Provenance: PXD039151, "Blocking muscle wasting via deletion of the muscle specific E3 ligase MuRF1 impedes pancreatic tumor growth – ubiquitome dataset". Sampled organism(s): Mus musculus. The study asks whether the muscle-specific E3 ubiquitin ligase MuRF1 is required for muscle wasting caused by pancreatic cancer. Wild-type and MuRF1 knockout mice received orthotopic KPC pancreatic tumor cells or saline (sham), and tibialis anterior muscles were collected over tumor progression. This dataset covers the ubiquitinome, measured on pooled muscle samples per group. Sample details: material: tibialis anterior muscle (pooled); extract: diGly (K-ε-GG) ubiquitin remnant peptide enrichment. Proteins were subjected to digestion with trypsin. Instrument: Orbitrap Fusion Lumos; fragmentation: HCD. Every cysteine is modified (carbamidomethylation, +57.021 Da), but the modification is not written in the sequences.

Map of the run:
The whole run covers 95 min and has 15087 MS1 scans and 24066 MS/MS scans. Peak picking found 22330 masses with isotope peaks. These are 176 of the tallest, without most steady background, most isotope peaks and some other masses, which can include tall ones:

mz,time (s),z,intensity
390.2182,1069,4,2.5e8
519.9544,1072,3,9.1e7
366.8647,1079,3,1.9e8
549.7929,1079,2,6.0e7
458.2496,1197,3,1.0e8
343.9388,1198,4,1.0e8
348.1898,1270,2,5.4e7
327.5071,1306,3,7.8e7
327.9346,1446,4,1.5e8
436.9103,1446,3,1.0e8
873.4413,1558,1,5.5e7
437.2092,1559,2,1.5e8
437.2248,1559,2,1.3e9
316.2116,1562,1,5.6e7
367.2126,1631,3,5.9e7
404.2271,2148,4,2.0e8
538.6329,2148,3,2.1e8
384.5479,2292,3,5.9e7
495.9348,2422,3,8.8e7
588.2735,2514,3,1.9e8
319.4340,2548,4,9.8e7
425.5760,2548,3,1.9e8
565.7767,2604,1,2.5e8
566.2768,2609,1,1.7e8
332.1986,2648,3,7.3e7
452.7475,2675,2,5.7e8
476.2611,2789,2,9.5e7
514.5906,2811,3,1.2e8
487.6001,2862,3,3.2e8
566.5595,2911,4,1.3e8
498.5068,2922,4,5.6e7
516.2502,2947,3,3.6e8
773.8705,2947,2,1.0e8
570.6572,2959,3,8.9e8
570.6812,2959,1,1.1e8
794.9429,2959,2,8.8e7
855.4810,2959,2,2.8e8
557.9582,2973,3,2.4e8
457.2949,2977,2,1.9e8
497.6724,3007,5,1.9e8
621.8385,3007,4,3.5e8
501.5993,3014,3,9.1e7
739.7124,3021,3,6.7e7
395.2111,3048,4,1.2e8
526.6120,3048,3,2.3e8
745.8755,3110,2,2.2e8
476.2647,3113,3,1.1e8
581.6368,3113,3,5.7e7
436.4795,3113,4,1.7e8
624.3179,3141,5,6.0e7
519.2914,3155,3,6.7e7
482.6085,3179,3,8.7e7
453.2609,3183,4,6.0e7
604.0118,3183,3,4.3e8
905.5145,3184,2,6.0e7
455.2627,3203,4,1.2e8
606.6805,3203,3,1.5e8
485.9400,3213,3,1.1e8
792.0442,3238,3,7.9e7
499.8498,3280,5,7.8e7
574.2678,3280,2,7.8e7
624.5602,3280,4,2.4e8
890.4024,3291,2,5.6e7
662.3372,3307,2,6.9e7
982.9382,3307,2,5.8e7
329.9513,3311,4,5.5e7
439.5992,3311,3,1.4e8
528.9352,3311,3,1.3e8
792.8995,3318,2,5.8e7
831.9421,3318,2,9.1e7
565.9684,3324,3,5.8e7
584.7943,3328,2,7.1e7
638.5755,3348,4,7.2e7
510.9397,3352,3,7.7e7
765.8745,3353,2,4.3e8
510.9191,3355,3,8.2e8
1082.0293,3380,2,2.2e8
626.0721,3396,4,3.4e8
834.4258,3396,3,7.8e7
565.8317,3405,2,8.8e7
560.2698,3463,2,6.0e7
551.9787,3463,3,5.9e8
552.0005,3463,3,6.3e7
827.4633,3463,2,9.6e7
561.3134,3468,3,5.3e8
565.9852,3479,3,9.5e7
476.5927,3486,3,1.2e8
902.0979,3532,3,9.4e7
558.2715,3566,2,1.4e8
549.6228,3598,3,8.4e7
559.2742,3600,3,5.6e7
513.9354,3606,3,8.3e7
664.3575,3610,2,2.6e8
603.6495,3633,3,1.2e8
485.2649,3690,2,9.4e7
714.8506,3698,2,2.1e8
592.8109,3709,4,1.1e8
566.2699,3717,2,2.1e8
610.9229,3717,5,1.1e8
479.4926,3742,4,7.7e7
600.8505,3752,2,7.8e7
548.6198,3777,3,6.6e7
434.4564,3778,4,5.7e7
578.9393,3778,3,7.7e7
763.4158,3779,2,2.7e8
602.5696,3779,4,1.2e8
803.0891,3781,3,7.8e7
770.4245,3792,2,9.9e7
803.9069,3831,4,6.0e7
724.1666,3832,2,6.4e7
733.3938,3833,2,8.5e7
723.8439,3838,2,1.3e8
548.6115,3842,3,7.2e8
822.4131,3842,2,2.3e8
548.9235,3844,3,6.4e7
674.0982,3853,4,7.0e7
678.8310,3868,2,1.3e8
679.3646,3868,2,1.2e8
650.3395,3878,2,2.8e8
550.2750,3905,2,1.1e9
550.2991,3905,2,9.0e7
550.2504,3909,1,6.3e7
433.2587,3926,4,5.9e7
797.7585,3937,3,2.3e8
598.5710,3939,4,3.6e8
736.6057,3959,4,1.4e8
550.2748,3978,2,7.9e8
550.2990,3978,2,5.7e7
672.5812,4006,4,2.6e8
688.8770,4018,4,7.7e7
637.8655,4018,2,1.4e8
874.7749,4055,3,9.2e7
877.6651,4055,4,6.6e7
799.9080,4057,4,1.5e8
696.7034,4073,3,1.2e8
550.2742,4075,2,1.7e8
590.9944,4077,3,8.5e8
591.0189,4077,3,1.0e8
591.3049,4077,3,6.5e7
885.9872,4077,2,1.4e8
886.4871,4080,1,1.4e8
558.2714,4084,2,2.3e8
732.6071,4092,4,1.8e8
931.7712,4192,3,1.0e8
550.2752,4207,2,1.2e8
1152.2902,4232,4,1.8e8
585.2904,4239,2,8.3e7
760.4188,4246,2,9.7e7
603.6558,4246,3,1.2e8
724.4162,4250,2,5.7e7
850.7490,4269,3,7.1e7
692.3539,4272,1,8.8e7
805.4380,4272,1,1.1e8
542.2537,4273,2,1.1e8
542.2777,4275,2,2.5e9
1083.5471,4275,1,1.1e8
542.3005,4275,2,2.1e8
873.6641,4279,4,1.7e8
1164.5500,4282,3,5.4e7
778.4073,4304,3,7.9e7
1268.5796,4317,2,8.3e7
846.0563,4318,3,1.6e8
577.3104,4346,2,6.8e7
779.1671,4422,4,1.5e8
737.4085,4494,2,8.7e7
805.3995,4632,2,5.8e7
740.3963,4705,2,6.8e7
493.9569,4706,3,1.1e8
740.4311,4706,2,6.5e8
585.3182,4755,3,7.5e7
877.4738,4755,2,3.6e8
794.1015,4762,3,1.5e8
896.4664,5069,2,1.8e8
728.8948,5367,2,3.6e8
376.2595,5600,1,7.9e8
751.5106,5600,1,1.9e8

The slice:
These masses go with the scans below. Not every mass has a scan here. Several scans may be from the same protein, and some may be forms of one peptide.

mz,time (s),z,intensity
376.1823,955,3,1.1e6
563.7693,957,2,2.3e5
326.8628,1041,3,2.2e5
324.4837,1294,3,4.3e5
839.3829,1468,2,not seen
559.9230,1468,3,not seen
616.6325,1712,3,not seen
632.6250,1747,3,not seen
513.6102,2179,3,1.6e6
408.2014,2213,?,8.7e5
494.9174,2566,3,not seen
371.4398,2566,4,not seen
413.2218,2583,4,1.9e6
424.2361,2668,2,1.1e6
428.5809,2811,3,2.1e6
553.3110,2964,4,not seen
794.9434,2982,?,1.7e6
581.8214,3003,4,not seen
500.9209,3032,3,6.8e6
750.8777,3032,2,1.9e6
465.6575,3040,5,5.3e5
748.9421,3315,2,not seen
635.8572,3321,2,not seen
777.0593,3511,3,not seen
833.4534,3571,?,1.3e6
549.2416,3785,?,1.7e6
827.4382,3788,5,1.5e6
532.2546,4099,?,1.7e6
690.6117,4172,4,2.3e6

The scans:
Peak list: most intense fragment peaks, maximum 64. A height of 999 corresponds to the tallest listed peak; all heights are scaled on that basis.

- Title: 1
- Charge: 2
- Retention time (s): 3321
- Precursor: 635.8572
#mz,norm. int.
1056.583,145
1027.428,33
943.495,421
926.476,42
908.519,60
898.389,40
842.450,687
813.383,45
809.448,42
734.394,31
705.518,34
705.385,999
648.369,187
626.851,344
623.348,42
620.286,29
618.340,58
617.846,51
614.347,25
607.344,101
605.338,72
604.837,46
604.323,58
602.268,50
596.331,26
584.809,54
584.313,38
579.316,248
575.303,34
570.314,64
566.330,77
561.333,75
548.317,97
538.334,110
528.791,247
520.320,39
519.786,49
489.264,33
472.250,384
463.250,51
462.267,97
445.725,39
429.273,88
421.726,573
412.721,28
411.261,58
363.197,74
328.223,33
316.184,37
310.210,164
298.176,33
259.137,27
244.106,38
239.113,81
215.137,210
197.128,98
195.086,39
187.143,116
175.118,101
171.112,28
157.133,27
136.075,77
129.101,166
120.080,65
Fragment ions: {"y_7": 705.385, "y_8": 842.450, "y_8(2+)": 421.726, "y_9": 943.495, "y_9(2+)": 472.250, "precursor-H2O(2+)": 626.851, "y_11(2+)": 579.316, "y_10(2+)": 528.791, "b_2": 215.137, "y_6": 648.369, "b_3-H2O": 310.210, "y_10": 1056.583, "a_2": 187.143, "a_5": 538.334, "y_1": 175.118, "b_2-H2O": 197.128, "b_5-H2O": 548.317, "y_4": 462.267, "b_4": 429.273, "int. TH": 239.113, "b_5": 566.330, "y_5": 561.333, "y_3": 363.197, "b_6-H2O": 605.338, "y_11-H2O(2+)": 570.314, "b_9": 908.519, "b_4-H2O": 411.261, "y_9-H2O(2+)": 463.250, "y_10-H2O(2+)": 519.786, "b_8": 809.448, "b_6": 623.348, "y_9-NH3": 926.476, "int. HG": 195.086, "int. TLT": 316.184, "int. TLT-H2O": 298.176, "b_3": 328.223, "y_8-H2O(2+)": 412.721, "y_2-NH3": 259.137}
Possible identities:
1. LTLTHGSVVSTR - 99%

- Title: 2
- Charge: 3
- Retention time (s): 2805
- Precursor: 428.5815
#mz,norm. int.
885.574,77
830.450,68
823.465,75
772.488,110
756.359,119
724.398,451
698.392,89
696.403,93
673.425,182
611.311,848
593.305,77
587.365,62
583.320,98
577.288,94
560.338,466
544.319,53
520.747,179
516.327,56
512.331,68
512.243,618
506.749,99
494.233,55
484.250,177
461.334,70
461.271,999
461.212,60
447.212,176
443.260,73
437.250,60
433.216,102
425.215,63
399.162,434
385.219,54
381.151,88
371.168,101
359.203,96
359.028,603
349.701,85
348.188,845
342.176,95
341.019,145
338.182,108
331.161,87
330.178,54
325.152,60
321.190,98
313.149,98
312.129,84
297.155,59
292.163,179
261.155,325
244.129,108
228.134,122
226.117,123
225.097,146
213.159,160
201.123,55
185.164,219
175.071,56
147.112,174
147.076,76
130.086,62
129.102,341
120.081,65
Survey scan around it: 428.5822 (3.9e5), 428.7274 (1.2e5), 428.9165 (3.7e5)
Fragment ions: {"y_4": 461.271, "b_6": 611.311, "y_3": 348.188, "b_5": 512.243, "y_5": 560.338, "b_7": 724.398, "b_4": 399.162, "y_1-H2O": 129.102, "y_2": 261.155, "int. IV-CO": 185.164, "y_6": 673.425, "a_5": 484.250, "y_1": 147.112, "int. IV": 213.159, "int. SH": 225.097, "y_7": 772.488, "int. SHI": 338.182, "y_2-NH3": 244.129, "a_4": 371.168, "a_6": 583.320, "a_7": 696.403, "b_4-H2O": 381.151, "y_3-NH3": 331.161, "int. SSH": 312.129, "b_6-H2O": 593.305, "y_8": 885.574, "a_2": 147.076, "b_8": 823.465, "y_4-H2O": 443.260, "int. SSHI": 425.215, "y_1-NH3": 130.086, "int. SHIV": 437.250, "b_6-H2O(2+)": 297.155, "b_2": 175.071, "b_5-H2O": 494.233, "int. IS": 201.123, "y_3-H2O": 330.178}
Possible identities:
1. SSSHIVLVISNK - 99%

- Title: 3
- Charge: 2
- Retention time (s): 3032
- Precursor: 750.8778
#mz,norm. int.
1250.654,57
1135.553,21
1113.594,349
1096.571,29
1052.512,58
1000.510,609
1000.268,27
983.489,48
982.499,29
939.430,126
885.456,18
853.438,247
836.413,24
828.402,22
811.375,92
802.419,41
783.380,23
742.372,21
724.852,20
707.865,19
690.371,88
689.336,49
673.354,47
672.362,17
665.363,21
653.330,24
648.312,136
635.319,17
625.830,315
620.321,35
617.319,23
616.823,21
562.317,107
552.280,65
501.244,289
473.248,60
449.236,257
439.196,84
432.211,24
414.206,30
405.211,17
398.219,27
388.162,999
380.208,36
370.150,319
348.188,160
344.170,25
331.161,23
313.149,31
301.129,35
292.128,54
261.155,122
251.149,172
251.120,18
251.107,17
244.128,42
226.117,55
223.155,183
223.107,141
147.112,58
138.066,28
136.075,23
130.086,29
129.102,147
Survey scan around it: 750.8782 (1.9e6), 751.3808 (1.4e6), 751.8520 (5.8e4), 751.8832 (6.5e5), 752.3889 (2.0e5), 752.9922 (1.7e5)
Fragment ions: {"b_3": 388.162, "y_8": 1000.510, "y_9": 1113.594, "b_3-H2O": 370.150, "y_10(2+)": 625.830, "b_4": 501.244, "y_4": 449.236, "y_7": 853.438, "int. HI-CO": 223.155, "int. HI": 251.149, "y_3": 348.188, "y_1-H2O": 129.102, "a_2": 223.107, "b_5": 648.312, "b_7": 939.430, "y_2": 261.155, "y_5": 562.317, "b_6": 811.375, "y_6": 690.371, "int. FYQ": 439.196, "int. IFYQ": 552.280, "a_4": 473.248, "b_8": 1052.512, "y_1": 147.112, "y_10": 1250.654, "int. YQ": 292.128, "y_8-NH3": 983.489, "y_6-NH3": 673.354, "y_2-NH3": 244.128, "a_5": 620.321, "int. YH": 301.129, "y_1-NH3": 130.086, "y_8-H2O": 982.499, "y_9-NH3": 1096.571, "int. HIF": 398.219, "y_7-NH3": 836.413, "y_4-NH3": 432.211, "a_6": 783.380, "y_10-NH3(2+)": 617.319, "y_3-NH3": 331.161, "imm(Y)": 136.075, "y_10-H2O(2+)": 616.823, "b_9-H2O": 1135.553, "precursor-NH3(2+)": 742.372, "int. YQI": 405.211, "b_2": 251.107, "y_6-H2O": 672.362}
Possible identities:
1. SYHIFYQITSNK - 99%

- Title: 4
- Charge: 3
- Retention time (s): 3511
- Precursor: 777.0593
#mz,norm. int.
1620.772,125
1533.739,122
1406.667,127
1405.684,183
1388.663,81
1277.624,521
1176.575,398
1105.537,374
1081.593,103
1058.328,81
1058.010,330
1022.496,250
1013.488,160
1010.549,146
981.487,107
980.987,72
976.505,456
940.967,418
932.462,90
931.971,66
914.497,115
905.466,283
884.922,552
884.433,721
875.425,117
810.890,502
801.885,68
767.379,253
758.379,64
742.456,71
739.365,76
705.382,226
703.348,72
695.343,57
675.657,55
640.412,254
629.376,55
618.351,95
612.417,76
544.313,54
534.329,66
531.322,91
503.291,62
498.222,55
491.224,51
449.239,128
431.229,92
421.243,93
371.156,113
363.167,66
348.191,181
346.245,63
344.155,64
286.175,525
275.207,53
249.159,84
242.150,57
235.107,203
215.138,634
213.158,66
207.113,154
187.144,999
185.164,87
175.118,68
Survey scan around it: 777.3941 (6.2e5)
Fragment ions: {"a_2": 187.144, "y_19(2+)": 884.433, "b_2": 215.138, "b_3": 286.175, "y_14": 1277.624, "y_18(2+)": 810.890, "y_11": 976.505, "y_20(2+)": 940.967, "y_13": 1176.575, "y_12": 1105.537, "y_22(2+)": 1058.010, "y_10": 905.466, "y_17(2+)": 767.379, "y_21(2+)": 1022.496, "y_8": 705.382, "int. AY": 235.107, "y_15": 1405.684, "int. LAY": 348.191, "y_21-H2O(2+)": 1013.488, "int. AY-CO": 207.113, "b_4": 449.239, "b_14-H2O": 1406.667, "y_18": 1620.772, "y_17": 1533.739, "y_19-H2O(2+)": 875.425, "y_7": 618.351, "a_4": 421.243, "b_4-H2O": 431.229, "y_6": 531.322, "y_20-NH3(2+)": 932.462, "y_15-NH3": 1388.663, "y_15(2+)": 703.348, "y_18-H2O(2+)": 801.885, "int. FSGA": 363.167, "y_20-H2O(2+)": 931.971, "y_17-H2O(2+)": 758.379, "int. SGAQ": 344.155, "y_3": 346.245, "b_5-H2O": 544.313, "y_2": 275.207}
Possible identities:
1. TLAYLFSGAQTAEAEASSGGAAKK - 99%

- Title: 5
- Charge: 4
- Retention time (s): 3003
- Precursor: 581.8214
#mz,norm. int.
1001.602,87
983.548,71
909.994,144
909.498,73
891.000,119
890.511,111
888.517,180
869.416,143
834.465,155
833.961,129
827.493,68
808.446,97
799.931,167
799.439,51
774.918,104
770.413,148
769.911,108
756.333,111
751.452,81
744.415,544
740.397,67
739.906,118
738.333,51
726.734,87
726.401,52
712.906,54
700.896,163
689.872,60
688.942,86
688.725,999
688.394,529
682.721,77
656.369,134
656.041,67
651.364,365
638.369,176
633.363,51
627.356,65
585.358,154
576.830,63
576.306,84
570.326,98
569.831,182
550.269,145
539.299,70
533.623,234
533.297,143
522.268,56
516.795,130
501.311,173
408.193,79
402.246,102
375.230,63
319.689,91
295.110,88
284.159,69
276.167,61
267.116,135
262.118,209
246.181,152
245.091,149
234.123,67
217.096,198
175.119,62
Fragment ions: {"y_18(3+) 13C": 688.725, "y_18(3+)": 688.394, "b_2": 262.118, "y_14(2+) 13C": 834.465, "y_5": 585.358, "y_2": 246.181, "b_2-NH3": 245.091, "y_13(2+) 13C": 770.413, "b_16-H2O(2+)": 909.994, "y_8(2+)": 533.297, "y_14(2+)": 833.961, "y_15(2+)": 890.511, "y_13(2+)": 769.911, "b_19(3+)": 726.734, "y_17(2+)": 983.548, "int. PSV": 284.159, "y_6": 827.493, "y_17(3+)": 656.041, "b_14-H2O(2+)": 740.397, "a_2": 234.123, "y_9(2+)": 576.830, "y_3": 375.230, "y_19(3+)": 726.401, "y_10(2+)": 633.363}
Possible identities:
1. FNPSVLKDSALSTHK[GG]PIEVK - 99%

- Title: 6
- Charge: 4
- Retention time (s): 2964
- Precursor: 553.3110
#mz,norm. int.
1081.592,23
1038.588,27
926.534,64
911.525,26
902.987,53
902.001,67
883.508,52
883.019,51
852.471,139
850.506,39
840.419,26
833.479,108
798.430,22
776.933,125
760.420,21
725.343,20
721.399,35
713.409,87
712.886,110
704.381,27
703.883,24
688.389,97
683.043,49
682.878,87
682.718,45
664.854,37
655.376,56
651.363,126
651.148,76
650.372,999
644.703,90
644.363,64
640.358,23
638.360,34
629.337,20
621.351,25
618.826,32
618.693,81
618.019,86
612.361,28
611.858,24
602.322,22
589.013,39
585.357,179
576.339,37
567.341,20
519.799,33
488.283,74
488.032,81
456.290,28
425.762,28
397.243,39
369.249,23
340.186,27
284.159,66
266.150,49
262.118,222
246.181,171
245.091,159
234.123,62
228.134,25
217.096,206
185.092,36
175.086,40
Compared with scan 5, the neutral mass is about 114.04 Da lighter. The peaks in common include scan 5's b_2, y_2 and y_5. Shifted by that mass, divided by the ion's charge: that scan's y_9(2+) to 519.799, y_10(2+) to 576.339, y_13(2+) to 712.886, y_14(2+) to 776.933, y_15(2+) to 833.479.
Fragment ions: {"y_18(3+)": 650.372, "b_2": 262.118, "y_5": 585.357, "y_2": 246.181, "b_2-NH3": 245.091, "y_14(2+)": 776.933, "y_13(2+)": 712.886, "y_15(2+)": 833.479, "y_19(3+)": 688.389, "y_17(3+)": 618.019, "y_18(4+)": 488.032, "y_18(4+) 13C": 488.283, "int. PSV": 284.159, "y_17(2+)": 926.534, "a_2": 234.123, "y_12(2+)": 655.376, "y_16(2+)": 883.019, "int. PSV-H2O": 266.150, "int. PSVL": 397.243, "y_16(3+)": 589.013, "y_7": 850.506, "y_10(2+)": 576.339, "int. PS": 185.092, "y_9(2+)": 519.799, "y_11(2+) 13C": 612.361, "y_7(2+)": 425.762, "y_13-NH3(2+)": 704.381, "int. PIE": 340.186, "y_9": 1038.588, "y_11(2+)": 611.858, "y_13-H2O(2+)": 703.883, "b_6-H2O": 640.358, "y_5-H2O": 567.341}
Possible identities:
1. FNPSVLKDSALSTHKPIEVK - 99%

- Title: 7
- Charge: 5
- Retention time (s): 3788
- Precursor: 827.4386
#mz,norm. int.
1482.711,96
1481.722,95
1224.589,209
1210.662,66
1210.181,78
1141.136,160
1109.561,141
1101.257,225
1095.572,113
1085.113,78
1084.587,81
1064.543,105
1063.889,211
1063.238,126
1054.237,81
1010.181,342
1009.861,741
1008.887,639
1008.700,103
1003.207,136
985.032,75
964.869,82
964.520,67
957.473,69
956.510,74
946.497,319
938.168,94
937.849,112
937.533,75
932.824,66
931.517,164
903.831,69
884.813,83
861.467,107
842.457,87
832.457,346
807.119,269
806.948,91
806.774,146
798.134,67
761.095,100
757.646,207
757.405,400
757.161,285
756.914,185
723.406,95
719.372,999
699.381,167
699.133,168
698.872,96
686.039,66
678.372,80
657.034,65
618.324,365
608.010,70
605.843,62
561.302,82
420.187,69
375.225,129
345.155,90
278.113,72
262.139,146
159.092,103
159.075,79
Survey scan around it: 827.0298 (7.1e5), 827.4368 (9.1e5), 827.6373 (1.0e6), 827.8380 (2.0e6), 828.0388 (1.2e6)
Fragment ions: {"y_6": 719.372, "b_28(3+)": 1008.887, "y_5": 618.324, "y_7": 832.457, "y_8": 946.497, "b_30(3+)": 1101.257, "y_10": 1224.589, "b_21(2+)": 1141.136, "b_22(3+)": 806.774, "y_2": 262.139, "y_9": 1109.561, "y_3": 375.225, "b_29(3+)": 1063.238, "imm(W)": 159.092, "b_21(3+)": 761.095, "b_20(3+)": 723.406, "y_13": 1481.722, "b_15(2+)": 806.948, "int. TGW": 345.155, "b_24(3+)": 884.813, "y_4": 561.302, "b_20(2+)": 1084.587, "b_2": 159.075, "int. YN": 278.113, "b_25(3+)": 903.831, "b_4": 420.187, "b_11-NH3(2+)": 605.843}
Possible identities:
1. SANFQKPKVVKGKAEAHFSLIHYAGTVDYNITGWLDK - 90%

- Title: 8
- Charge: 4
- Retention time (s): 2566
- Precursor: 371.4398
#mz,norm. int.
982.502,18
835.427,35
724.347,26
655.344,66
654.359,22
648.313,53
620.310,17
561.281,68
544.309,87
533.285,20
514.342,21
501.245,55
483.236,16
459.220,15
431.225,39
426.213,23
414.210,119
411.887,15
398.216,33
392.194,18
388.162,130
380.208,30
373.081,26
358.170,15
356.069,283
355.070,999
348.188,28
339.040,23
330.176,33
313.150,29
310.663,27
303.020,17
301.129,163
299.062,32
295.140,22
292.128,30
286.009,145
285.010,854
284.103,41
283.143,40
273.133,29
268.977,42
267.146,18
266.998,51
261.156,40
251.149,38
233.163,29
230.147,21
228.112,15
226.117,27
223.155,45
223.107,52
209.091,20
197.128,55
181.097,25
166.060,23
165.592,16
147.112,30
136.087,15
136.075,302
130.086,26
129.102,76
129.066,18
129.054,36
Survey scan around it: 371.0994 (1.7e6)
Relative to scan 3, this peptide measures about 18.01 Da lighter. The peaks in common include scan 3's b_3, b_4, b_5, y_1 and y_2. Shifted by that mass: scan 3's y_3 to 330.176, y_4 to 431.225, y_5 to 544.309, y_7 to 835.427, y_8 to 982.502.
Fragment ions: {"imm(Y)": 136.075, "b_3": 388.162, "int. YHI": 414.210, "y_5": 544.309, "y_1-H2O": 129.102, "int. YHIF": 561.281, "y_6-NH3": 655.344, "b_4": 501.245, "b_5": 648.313, "a_2": 223.107, "y_2": 261.156, "y_4": 431.225, "y_7": 835.427, "y_3": 330.176, "int. HIF": 398.216, "y_1": 147.112, "y_3-NH3": 313.150, "y_1-NH3": 130.086, "y_6-H2O": 654.359, "y_8": 982.502, "b_4-H2O": 483.236, "y_3(2+)": 165.592}
Possible identities:
1. SYHIFYQITS[Dehydrated]NK - 65%
2. SYHIFYQIT[Dehydrated]SNK - 20%
The peaks do not settle the modification site.

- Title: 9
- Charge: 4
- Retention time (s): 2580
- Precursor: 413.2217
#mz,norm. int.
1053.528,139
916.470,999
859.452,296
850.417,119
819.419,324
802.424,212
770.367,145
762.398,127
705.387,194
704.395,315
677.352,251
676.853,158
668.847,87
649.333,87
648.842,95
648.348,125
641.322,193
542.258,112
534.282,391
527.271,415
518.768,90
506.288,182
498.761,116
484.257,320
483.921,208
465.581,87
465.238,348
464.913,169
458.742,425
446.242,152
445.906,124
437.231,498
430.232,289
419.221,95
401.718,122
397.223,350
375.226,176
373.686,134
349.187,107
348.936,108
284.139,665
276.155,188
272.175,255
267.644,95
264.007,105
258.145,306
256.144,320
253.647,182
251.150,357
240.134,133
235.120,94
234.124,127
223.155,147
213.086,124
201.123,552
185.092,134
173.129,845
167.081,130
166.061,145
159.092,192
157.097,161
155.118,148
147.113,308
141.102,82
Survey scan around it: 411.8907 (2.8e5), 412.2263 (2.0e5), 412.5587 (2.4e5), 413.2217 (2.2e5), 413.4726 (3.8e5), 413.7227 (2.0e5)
Fragment ions: {"y_7": 916.470, "a_2": 173.129, "b_2": 201.123, "int. WIH": 437.231, "y_7(2+)": 458.742, "y_8(2+)": 527.271, "int. PWIH": 534.282, "int. PWI": 397.223, "y_6": 819.419, "b_4": 484.257, "y_5": 704.395, "y_1": 147.113, "y_2-H2O": 258.145, "y_10(2+) 13C": 677.352, "y_11(3+)": 483.921, "int. PDSK[GG]V": 641.322, "imm(W)": 159.092, "y_2": 276.155, "y_3": 375.226, "y_10(2+)": 676.853, "int. PDSK[GG]VE": 770.367, "y_8": 1053.528, "int. PDSK[GG]": 542.258}
Possible identities:
1. LSPWIHPDSK[GG]VEK - 99%

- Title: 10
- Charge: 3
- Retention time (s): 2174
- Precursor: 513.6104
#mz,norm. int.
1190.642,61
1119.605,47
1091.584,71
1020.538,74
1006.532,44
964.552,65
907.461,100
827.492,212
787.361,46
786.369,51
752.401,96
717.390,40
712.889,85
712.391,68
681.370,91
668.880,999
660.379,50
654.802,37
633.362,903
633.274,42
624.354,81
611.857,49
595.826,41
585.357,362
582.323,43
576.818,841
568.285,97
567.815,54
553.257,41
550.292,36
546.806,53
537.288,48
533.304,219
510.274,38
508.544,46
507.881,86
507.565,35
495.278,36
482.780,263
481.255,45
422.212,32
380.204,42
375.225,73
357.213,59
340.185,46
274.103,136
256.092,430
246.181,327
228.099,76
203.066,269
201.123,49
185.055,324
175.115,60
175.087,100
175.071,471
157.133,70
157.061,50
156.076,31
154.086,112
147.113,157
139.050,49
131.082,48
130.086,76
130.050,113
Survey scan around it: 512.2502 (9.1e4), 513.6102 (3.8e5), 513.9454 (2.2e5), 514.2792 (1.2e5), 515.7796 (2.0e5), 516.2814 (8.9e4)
Against scan 5, this peptide measures about 785.45 Da lighter. Recurring here: that scan's y_2, y_3, y_5, y_6, y_8(2+), y_9(2+) and y_10(2+).
Fragment ions: {"y_11(2+)": 668.880, "y_10(2+)": 633.362, "y_9(2+)": 576.818, "a_2": 175.071, "b_3-H2O": 256.092, "y_5": 585.357, "y_2": 246.181, "b_2-H2O": 185.055, "b_2": 203.066, "y_7(2+)": 482.780, "y_8(2+)": 533.304, "y_6": 827.492, "y_1": 147.113, "b_3": 274.103, "int. STHK[GG]": 568.285, "y_12(2+) 13C": 712.889, "y_10-H2O(2+)": 624.354, "y_1-NH3": 130.086, "y_3": 375.225, "y_12(2+)": 712.391, "y_7": 964.552, "y_3-H2O": 357.213, "y_9-H2O(2+)": 567.815, "int. LS": 201.123, "int. PIE": 340.185, "int. K[GG]PIE": 582.323, "int. HK[GG]": 380.204}
Possible identities:
1. DSALSTHK[GG]PIEVK - 99%

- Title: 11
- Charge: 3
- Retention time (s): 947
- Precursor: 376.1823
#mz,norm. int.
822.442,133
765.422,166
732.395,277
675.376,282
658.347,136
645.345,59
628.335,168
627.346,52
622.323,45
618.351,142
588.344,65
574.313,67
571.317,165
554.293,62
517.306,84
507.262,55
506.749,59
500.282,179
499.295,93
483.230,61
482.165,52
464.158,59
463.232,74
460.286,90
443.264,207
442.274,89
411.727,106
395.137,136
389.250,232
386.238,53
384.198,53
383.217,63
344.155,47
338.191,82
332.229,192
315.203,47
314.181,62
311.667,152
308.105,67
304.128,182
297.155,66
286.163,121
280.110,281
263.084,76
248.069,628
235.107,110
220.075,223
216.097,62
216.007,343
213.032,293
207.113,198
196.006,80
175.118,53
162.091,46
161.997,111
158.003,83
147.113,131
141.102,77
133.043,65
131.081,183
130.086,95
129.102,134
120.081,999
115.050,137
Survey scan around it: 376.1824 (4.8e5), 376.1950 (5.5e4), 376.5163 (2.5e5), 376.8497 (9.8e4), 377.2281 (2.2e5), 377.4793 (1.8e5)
Fragment ions: {"imm(F)": 120.081, "b_2": 248.069, "y_5": 732.395, "y_2": 389.250, "a_2": 220.075, "y_3-NH3": 500.282, "y_4-NH3": 628.335, "b_3": 395.137, "y_1-H2O": 129.102, "y_1": 147.113, "y_1-NH3": 130.086, "y_3-H2O": 499.295, "y_3": 517.306, "imm(C(cam))": 133.043, "b_4-H2O": 464.158, "b_4": 482.165, "int. SQQ": 344.155}
Possible identities:
1. SCFSQQK[GG]K - 99%

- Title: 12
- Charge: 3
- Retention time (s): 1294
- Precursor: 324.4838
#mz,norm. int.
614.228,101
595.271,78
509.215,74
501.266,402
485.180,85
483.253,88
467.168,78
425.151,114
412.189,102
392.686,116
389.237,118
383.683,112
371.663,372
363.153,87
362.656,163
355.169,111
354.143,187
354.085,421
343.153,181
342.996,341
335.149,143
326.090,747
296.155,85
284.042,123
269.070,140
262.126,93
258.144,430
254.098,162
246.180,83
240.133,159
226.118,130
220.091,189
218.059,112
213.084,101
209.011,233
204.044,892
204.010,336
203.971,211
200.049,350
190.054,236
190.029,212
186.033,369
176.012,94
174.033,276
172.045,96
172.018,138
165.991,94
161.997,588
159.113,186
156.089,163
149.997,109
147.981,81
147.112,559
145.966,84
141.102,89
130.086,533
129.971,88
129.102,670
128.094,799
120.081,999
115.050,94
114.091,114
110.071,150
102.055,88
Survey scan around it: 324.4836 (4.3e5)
Fragment ions: none
Possible identities: no reliable match

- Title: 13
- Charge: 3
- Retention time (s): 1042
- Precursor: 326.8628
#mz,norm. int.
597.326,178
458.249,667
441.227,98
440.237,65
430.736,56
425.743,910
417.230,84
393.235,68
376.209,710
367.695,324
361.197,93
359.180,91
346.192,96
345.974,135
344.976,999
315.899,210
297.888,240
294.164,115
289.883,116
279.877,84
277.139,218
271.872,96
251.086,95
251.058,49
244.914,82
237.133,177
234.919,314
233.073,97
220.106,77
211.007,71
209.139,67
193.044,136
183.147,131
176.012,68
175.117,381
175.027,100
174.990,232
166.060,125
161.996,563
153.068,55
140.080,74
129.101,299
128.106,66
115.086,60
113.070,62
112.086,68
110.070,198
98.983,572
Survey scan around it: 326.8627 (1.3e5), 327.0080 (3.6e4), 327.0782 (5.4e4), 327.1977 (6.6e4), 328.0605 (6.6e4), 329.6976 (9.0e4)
Fragment ions: {"y_6(2+)": 425.743, "y_5(2+)": 376.209, "y_3": 458.249, "y_1": 175.117, "y_5-NH3(2+)": 367.695, "imm(H)": 110.070, "y_4-NH3": 597.326, "y_3-NH3": 441.227, "y_2": 361.197, "y_6-NH3(2+)": 417.230, "int. VHR": 393.235, "imm(R-NH3)": 112.086, "y_3-H2O": 440.237}
Possible identities:
1. KVHRPWR - 99%

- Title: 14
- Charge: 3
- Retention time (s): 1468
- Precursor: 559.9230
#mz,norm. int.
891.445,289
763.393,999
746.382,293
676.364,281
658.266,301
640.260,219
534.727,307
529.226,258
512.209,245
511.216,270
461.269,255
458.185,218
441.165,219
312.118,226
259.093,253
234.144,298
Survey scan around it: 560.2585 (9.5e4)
Fragment ions: {"y_7": 763.393, "b_6": 658.266, "y_2": 234.144, "y_7-NH3": 746.382, "y_8": 891.445, "y_6": 676.364, "b_5-H2O": 511.216, "b_5": 529.226, "y_4": 461.269, "int. EE": 259.093, "b_5-NH3": 512.209, "b_3-NH3": 312.118, "b_6-H2O": 640.260, "b_4-NH3": 441.165, "b_4": 458.185}
Possible identities:
1. QAEEAEEQSNTNLSK - 99%

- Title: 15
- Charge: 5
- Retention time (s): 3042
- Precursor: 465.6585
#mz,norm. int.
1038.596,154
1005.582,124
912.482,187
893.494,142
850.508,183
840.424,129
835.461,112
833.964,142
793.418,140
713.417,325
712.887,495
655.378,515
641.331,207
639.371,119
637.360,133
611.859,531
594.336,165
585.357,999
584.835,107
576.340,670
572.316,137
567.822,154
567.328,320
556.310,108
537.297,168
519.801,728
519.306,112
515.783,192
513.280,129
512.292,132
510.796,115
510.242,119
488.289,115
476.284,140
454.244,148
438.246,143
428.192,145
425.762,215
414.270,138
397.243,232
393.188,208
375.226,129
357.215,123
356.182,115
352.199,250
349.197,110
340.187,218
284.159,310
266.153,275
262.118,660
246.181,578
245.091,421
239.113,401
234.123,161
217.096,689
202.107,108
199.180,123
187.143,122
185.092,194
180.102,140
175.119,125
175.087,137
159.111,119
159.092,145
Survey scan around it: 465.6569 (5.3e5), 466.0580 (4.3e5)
The same neutral mass as scan 5, in a different charge state. A modification may sit on another residue here, which would move the fragments between the two sites. The peaks in common include scan 5's b_2, y_2, y_3, y_5 and y_14(2+).
Fragment ions: {"y_5": 585.357, "y_9(2+)": 519.801, "y_10(2+)": 576.340, "b_2": 262.118, "y_2": 246.181, "y_11(2+)": 611.859, "y_12(2+)": 655.378, "y_13(2+)": 712.887, "b_2-NH3": 245.091, "int. TH": 239.113, "y_10-H2O(2+)": 567.328, "int. PSV": 284.159, "int. PSVL": 397.243, "int. PIE": 340.187, "y_7(2+)": 425.762, "b_6-NH3": 641.331, "int. PS": 185.092, "y_7": 850.508, "a_2": 234.123, "y_9": 1038.596, "y_10-NH3(2+)": 567.822, "b_4-H2O": 428.192, "y_14(2+)": 833.964, "y_8(2+)": 476.284, "y_3": 375.226, "y_3-H2O": 357.215, "y_9-H2O(2+)": 510.796, "y_14(3+)": 556.310}
Possible identities:
1. FNPSVLK[GG]DSALSTHKPIEVK - 99%

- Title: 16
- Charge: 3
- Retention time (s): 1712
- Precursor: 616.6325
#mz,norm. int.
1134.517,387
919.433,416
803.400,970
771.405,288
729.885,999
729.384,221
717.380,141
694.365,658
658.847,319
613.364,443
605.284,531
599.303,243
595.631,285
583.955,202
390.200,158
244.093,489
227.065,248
Fragment ions: none
Possible identities: no peptide assigned

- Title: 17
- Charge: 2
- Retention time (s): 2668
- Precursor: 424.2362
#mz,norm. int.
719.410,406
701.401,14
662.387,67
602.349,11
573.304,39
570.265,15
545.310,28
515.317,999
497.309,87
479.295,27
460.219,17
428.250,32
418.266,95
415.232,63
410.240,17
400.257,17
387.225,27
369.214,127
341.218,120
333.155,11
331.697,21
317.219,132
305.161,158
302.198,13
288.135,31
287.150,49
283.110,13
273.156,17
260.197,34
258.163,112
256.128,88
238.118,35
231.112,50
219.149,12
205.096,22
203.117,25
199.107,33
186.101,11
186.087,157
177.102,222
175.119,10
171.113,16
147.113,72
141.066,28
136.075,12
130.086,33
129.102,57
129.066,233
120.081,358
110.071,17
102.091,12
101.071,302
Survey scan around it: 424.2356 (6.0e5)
Fragment ions: {"y_5": 515.317, "y_7": 719.410, "imm(F)": 120.081, "a_2": 101.071, "b_2": 129.066, "int. GF-CO": 177.102, "a_4": 305.161, "b_3": 186.087, "y_3": 317.219, "int. PTGL": 369.214, "y_5(2+)": 258.163, "y_4": 418.266, "int. PTG": 256.128, "y_5-H2O": 497.309, "y_1": 147.113, "y_6": 662.387, "precursor-H2O(2+)": 415.232, "y_1-H2O": 129.102, "int. PTG-H2O": 238.118, "y_2": 260.197, "int. PT": 199.107, "y_1-NH3": 130.086, "int. GF": 205.096, "y_6(2+)": 331.697, "y_4-H2O": 400.257, "int. GL": 171.113, "b_7-H2O": 570.265, "y_7-H2O": 701.401, "b_4": 333.155}
Possible identities:
1. GAGFPTGLK - 99%

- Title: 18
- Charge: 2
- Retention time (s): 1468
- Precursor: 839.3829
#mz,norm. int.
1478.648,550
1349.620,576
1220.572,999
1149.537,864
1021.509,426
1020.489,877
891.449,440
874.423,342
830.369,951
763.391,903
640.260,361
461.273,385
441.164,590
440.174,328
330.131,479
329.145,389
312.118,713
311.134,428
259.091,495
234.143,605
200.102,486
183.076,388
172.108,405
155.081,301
The same neutral mass as scan 14, in a different charge state and at about the same time. The peaks in common include that scan's y_2, y_4, y_7 and y_8.
Fragment ions: {"y_11": 1220.572, "precursor-H2O(2+)": 830.369, "y_7": 763.391, "y_9": 1020.489, "y_10": 1149.537, "b_3-NH3": 312.118, "y_2": 234.143, "b_4-NH3": 441.164, "y_12": 1349.620, "y_13": 1478.648, "int. EE": 259.091, "b_2": 200.102, "int. AEE": 330.131, "y_8": 891.449, "b_3-H2O": 311.134, "a_2": 172.108, "b_3": 329.145, "b_2-NH3": 183.076, "y_4": 461.273, "b_6-H2O": 640.260, "y_8-NH3": 874.423, "b_4-H2O": 440.174}
Possible identities:
1. QAEEAEEQSNTNLSK - 99%

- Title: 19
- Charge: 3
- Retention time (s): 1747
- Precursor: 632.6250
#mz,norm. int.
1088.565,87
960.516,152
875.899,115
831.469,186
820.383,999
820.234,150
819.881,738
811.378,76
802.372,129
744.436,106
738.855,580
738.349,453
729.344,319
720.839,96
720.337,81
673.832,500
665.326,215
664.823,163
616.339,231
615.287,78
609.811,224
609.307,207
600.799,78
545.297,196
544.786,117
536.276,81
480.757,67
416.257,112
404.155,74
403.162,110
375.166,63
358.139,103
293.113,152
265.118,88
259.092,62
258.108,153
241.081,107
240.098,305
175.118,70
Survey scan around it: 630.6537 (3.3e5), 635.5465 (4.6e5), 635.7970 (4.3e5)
Fragment ions: {"y_13(2+) 13C": 820.383, "y_13(2+)": 819.881, "y_12(2+) 13C": 738.855, "y_11(2+)": 673.832, "y_12(2+)": 738.349, "y_12-H2O(2+)": 729.344, "b_2-H2O": 240.098, "y_5": 616.339, "y_10(2+) 13C": 609.811, "y_11-H2O(2+) 13C": 665.326, "y_10(2+)": 609.307, "y_4": 545.297, "y_7": 831.469, "y_11-H2O(2+)": 664.823, "b_2": 258.108, "int. YE": 293.113, "y_8": 960.516, "y_9(2+)": 544.786, "y_3": 416.257, "b_3-H2O": 403.162, "b_2-NH3": 241.081, "y_6": 744.436, "int. YE-CO": 265.118, "y_9": 1088.565, "y_9-NH3(2+)": 536.276, "y_10-NH3(2+)": 600.799, "y_1": 175.118, "y_8(2+)": 480.757, "int. EE": 259.092}
Possible identities:
1. EQYEEEQESKAELQR - 99%

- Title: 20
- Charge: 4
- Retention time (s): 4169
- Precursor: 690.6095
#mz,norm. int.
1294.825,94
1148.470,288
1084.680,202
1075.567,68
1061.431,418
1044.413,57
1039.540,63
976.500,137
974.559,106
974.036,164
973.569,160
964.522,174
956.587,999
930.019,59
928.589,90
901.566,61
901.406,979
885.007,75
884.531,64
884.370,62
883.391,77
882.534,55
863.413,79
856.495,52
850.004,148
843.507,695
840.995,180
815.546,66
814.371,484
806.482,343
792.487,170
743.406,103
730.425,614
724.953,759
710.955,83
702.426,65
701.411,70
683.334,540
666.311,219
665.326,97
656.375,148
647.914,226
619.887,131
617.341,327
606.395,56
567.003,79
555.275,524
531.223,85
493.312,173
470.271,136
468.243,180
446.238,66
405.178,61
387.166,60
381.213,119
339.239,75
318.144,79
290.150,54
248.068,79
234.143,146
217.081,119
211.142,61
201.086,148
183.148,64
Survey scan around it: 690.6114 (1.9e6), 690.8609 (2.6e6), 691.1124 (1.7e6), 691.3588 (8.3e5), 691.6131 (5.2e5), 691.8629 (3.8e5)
Fragment ions: {"b_8": 956.587, "y_8": 901.406, "b_13(2+)": 724.953, "b_7": 843.507, "b_6": 730.425, "y_6": 683.334, "y_5": 555.275, "y_7": 814.371, "y_9": 1061.431, "b_14(2+)": 806.482, "b_5": 617.341, "y_10": 1148.470, "b_11(2+)": 647.914, "y_6-NH3": 666.311, "b_9": 1084.680, "y_4": 468.243, "b_15-H2O(2+)": 840.995, "b_17-H2O(2+)": 964.522, "b_15(2+)": 850.004, "y_2": 234.143, "b_4": 470.271, "y_3": 381.213, "y_6-H2O": 665.326, "b_11": 1294.825, "a_8": 928.589, "y_9(2+)": 531.223, "b_15(3+)": 567.003, "int. SC": 248.068, "int. PGY": 318.144, "y_8-H2O": 883.391, "int. IKP": 339.239, "a_6": 702.426, "int. PL-CO": 183.148, "y_8-NH3": 884.370, "int. PGYS": 405.178, "int. PL": 211.142, "b_16(2+)": 930.019, "y_9-NH3": 1044.413}
Possible identities:
1. VRVDFIIIKPLPGYSCSMQSSFSK - 99%

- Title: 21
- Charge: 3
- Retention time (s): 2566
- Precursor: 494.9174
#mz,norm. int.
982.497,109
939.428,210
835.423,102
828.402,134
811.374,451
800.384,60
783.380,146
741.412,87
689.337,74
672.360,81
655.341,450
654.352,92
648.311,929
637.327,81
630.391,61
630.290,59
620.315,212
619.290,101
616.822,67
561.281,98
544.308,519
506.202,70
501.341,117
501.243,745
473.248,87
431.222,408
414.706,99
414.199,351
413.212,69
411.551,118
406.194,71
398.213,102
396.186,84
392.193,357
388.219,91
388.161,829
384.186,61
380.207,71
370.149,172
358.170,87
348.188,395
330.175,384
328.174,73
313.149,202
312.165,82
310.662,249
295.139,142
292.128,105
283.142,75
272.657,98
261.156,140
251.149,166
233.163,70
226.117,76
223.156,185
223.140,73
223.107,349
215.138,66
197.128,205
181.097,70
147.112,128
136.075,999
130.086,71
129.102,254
Against scan 3, this peptide measures about 18.01 Da lighter. The peaks in common include that scan's b_3, b_4, b_5, b_6, b_7, y_1 and y_2. Moved by the same mass: that scan's y_3 to 330.175, y_4 to 431.222, y_5 to 544.308, y_6 to 672.360, y_7 to 835.423.
Fragment ions: {"imm(Y)": 136.075, "b_5": 648.311, "b_3": 388.161, "b_4": 501.243, "y_5": 544.308, "b_6": 811.374, "y_6-NH3": 655.341, "y_4": 431.222, "y_3": 330.175, "y_4-NH3": 414.199, "a_2": 223.107, "y_1-H2O": 129.102, "a_5": 620.315, "b_7": 939.428, "int. IT-H2O": 197.128, "y_3-NH3": 313.149, "int. HI-CO": 223.156, "b_3-H2O": 370.149, "int. HI": 251.149, "a_6": 783.380, "y_2": 261.156, "y_1": 147.112, "y_10(3+)": 411.551, "y_8": 982.497, "int. YQ": 292.128, "y_7": 835.423, "y_5(2+)": 272.657, "int. YHIF": 561.281, "y_6-H2O": 654.352, "a_4": 473.248, "y_3-H2O": 312.165, "y_6": 672.360, "y_6-NH3(2+)": 328.174, "y_1-NH3": 130.086, "b_6(2+)": 406.194, "y_4-H2O": 413.212, "y_10(2+)": 616.822, "int. IT": 215.138}
Possible identities:
1. SYHIFYQITS[Dehydrated]NK - 85%

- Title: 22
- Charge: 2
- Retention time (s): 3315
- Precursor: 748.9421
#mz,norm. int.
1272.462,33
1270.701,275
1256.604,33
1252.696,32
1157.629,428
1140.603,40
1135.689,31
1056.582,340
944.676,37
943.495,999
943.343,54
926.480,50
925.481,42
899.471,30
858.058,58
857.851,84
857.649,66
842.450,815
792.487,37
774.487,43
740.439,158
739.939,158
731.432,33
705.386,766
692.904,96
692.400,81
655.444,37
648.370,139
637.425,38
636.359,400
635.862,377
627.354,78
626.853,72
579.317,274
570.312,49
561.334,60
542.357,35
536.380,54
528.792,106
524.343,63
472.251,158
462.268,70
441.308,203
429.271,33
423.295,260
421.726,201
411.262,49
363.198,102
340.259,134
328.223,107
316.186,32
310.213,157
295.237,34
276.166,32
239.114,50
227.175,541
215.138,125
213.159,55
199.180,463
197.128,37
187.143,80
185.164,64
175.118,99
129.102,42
Compared with scan 1, this peptide measures about 226.17 Da heavier. The peaks in common include that scan's y_7, y_8, y_8(2+), y_9, y_9(2+), y_10, y_10(2+) and y_11(2+). Moved by the same mass: scan 1's b_2 to 441.308 (b_4 here), b_4 to 655.444 (b_6 here), b_5 to 792.487 (b_7 here).
Fragment ions: {"y_9": 943.495, "y_8": 842.450, "y_7": 705.386, "b_2": 227.175, "a_2": 199.180, "y_11": 1157.629, "y_12(2+) 13C": 636.359, "y_12(2+)": 635.862, "y_10": 1056.582, "y_12": 1270.701, "y_11(2+)": 579.317, "b_4-H2O": 423.295, "b_4": 441.308, "y_8(2+)": 421.726, "precursor-H2O(2+)": 739.939, "precursor-NH3(2+)": 740.439, "y_9(2+)": 472.251, "int. ILT-H2O": 310.213, "y_6": 648.370, "b_3": 340.259, "int. LT": 215.138, "int. ILT": 328.223, "y_10(2+)": 528.792, "y_3": 363.198, "y_1": 175.118, "y_13(2+) 13C": 692.904, "y_13(2+)": 692.400, "int. LT-CO": 187.143, "y_12-NH3(2+)": 627.354, "y_12-H2O(2+)": 626.853, "y_4": 462.268, "y_5": 561.334, "b_5-H2O": 536.380, "int. TH": 239.114, "y_9-NH3": 926.480, "y_11-H2O(2+)": 570.312, "b_7-H2O": 774.487, "y_9-H2O": 925.481, "y_11-NH3": 1140.603, "b_6-H2O": 637.425, "b_7": 792.487, "int. LT-H2O": 197.128, "b_6": 655.444, "int. LTLT": 429.271, "y_2": 276.166, "int. TLT": 316.186, "y_12-H2O": 1252.696}
Possible identities:
1. LILTLTHGSVVSTR - 99%

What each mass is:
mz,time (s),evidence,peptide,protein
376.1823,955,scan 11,SCFSQQK[GG]K,Dtna
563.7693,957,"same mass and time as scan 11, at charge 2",SCFSQQK[GG]K,Dtna
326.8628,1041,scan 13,KVHRPWR,Pccb
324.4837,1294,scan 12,not assigned,-
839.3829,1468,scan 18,QAEEAEEQSNTNLSK,Myh2
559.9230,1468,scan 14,QAEEAEEQSNTNLSK,Myh2
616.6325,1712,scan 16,not assigned,-
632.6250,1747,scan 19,EQYEEEQESKAELQR,Myh2
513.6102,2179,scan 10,DSALSTHK[GG]PIEVK,Ldb3 (or a close relative)
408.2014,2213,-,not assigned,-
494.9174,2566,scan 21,SYHIFYQITS[Dehydrated]NK,Myh2 (or a close relative)
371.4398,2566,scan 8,SYHIFYQITS[Dehydrated]NK (site uncertain),Myh2 (or a close relative)
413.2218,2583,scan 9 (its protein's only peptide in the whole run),LSPWIHPDSK[GG]VEK,Prmt5 (rests on one peptide)
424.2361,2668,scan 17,GAGFPTGLK,Ndufv1
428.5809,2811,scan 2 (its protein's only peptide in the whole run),SSSHIVLVISNK,Gart (rests on one peptide)
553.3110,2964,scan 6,FNPSVLKDSALSTHKPIEVK,Ldb3 (or a close relative)
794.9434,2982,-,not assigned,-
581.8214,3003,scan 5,FNPSVLKDSALSTHK[GG]PIEVK,Ldb3 (or a close relative)
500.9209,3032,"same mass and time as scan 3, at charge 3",SYHIFYQITSNK,Myh2 (or a close relative)
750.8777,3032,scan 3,SYHIFYQITSNK,Myh2 (or a close relative)
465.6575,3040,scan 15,FNPSVLK[GG]DSALSTHKPIEVK,Ldb3 (or a close relative)
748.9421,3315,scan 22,LILTLTHGSVVSTR,Fabp3
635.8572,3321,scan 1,LTLTHGSVVSTR,Fabp3
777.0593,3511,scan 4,TLAYLFSGAQTAEAEASSGGAAKK,Myh2
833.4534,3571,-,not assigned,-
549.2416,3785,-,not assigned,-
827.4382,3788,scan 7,SANFQKPKVVKGKAEAHFSLIHYAGTVDYNITGWLDK,Myh2
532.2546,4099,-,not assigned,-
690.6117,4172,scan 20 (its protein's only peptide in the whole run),VRVDFIIIKPLPGYSCSMQSSFSK,Gpcpd1 (rests on one peptide)

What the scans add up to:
- Scans 1 and 22: 2 peptides of Fatty acid-binding protein, heart (Fabp3, P11404). These scans cover residues 114-127 of its 133 residues.
- Scans 3, 4, 7, 8, 14, 18, 19 and 21: 5 peptides of Myosin-2 (Myh2, G3UW82). These scans cover residues 285-296, 563-599, 619-642, 1352-1366 and 1888-1902 of its 1942 residues. 1 of the peptides could also come from a close relative.
- Scans 5, 6, 10 and 15: 2 peptides of Isoform 2 of LIM domain-binding protein 3 (Ldb3, Q9JKS4-2). These scans cover residues 122-141 of its 684 residues. Each could also come from a close relative.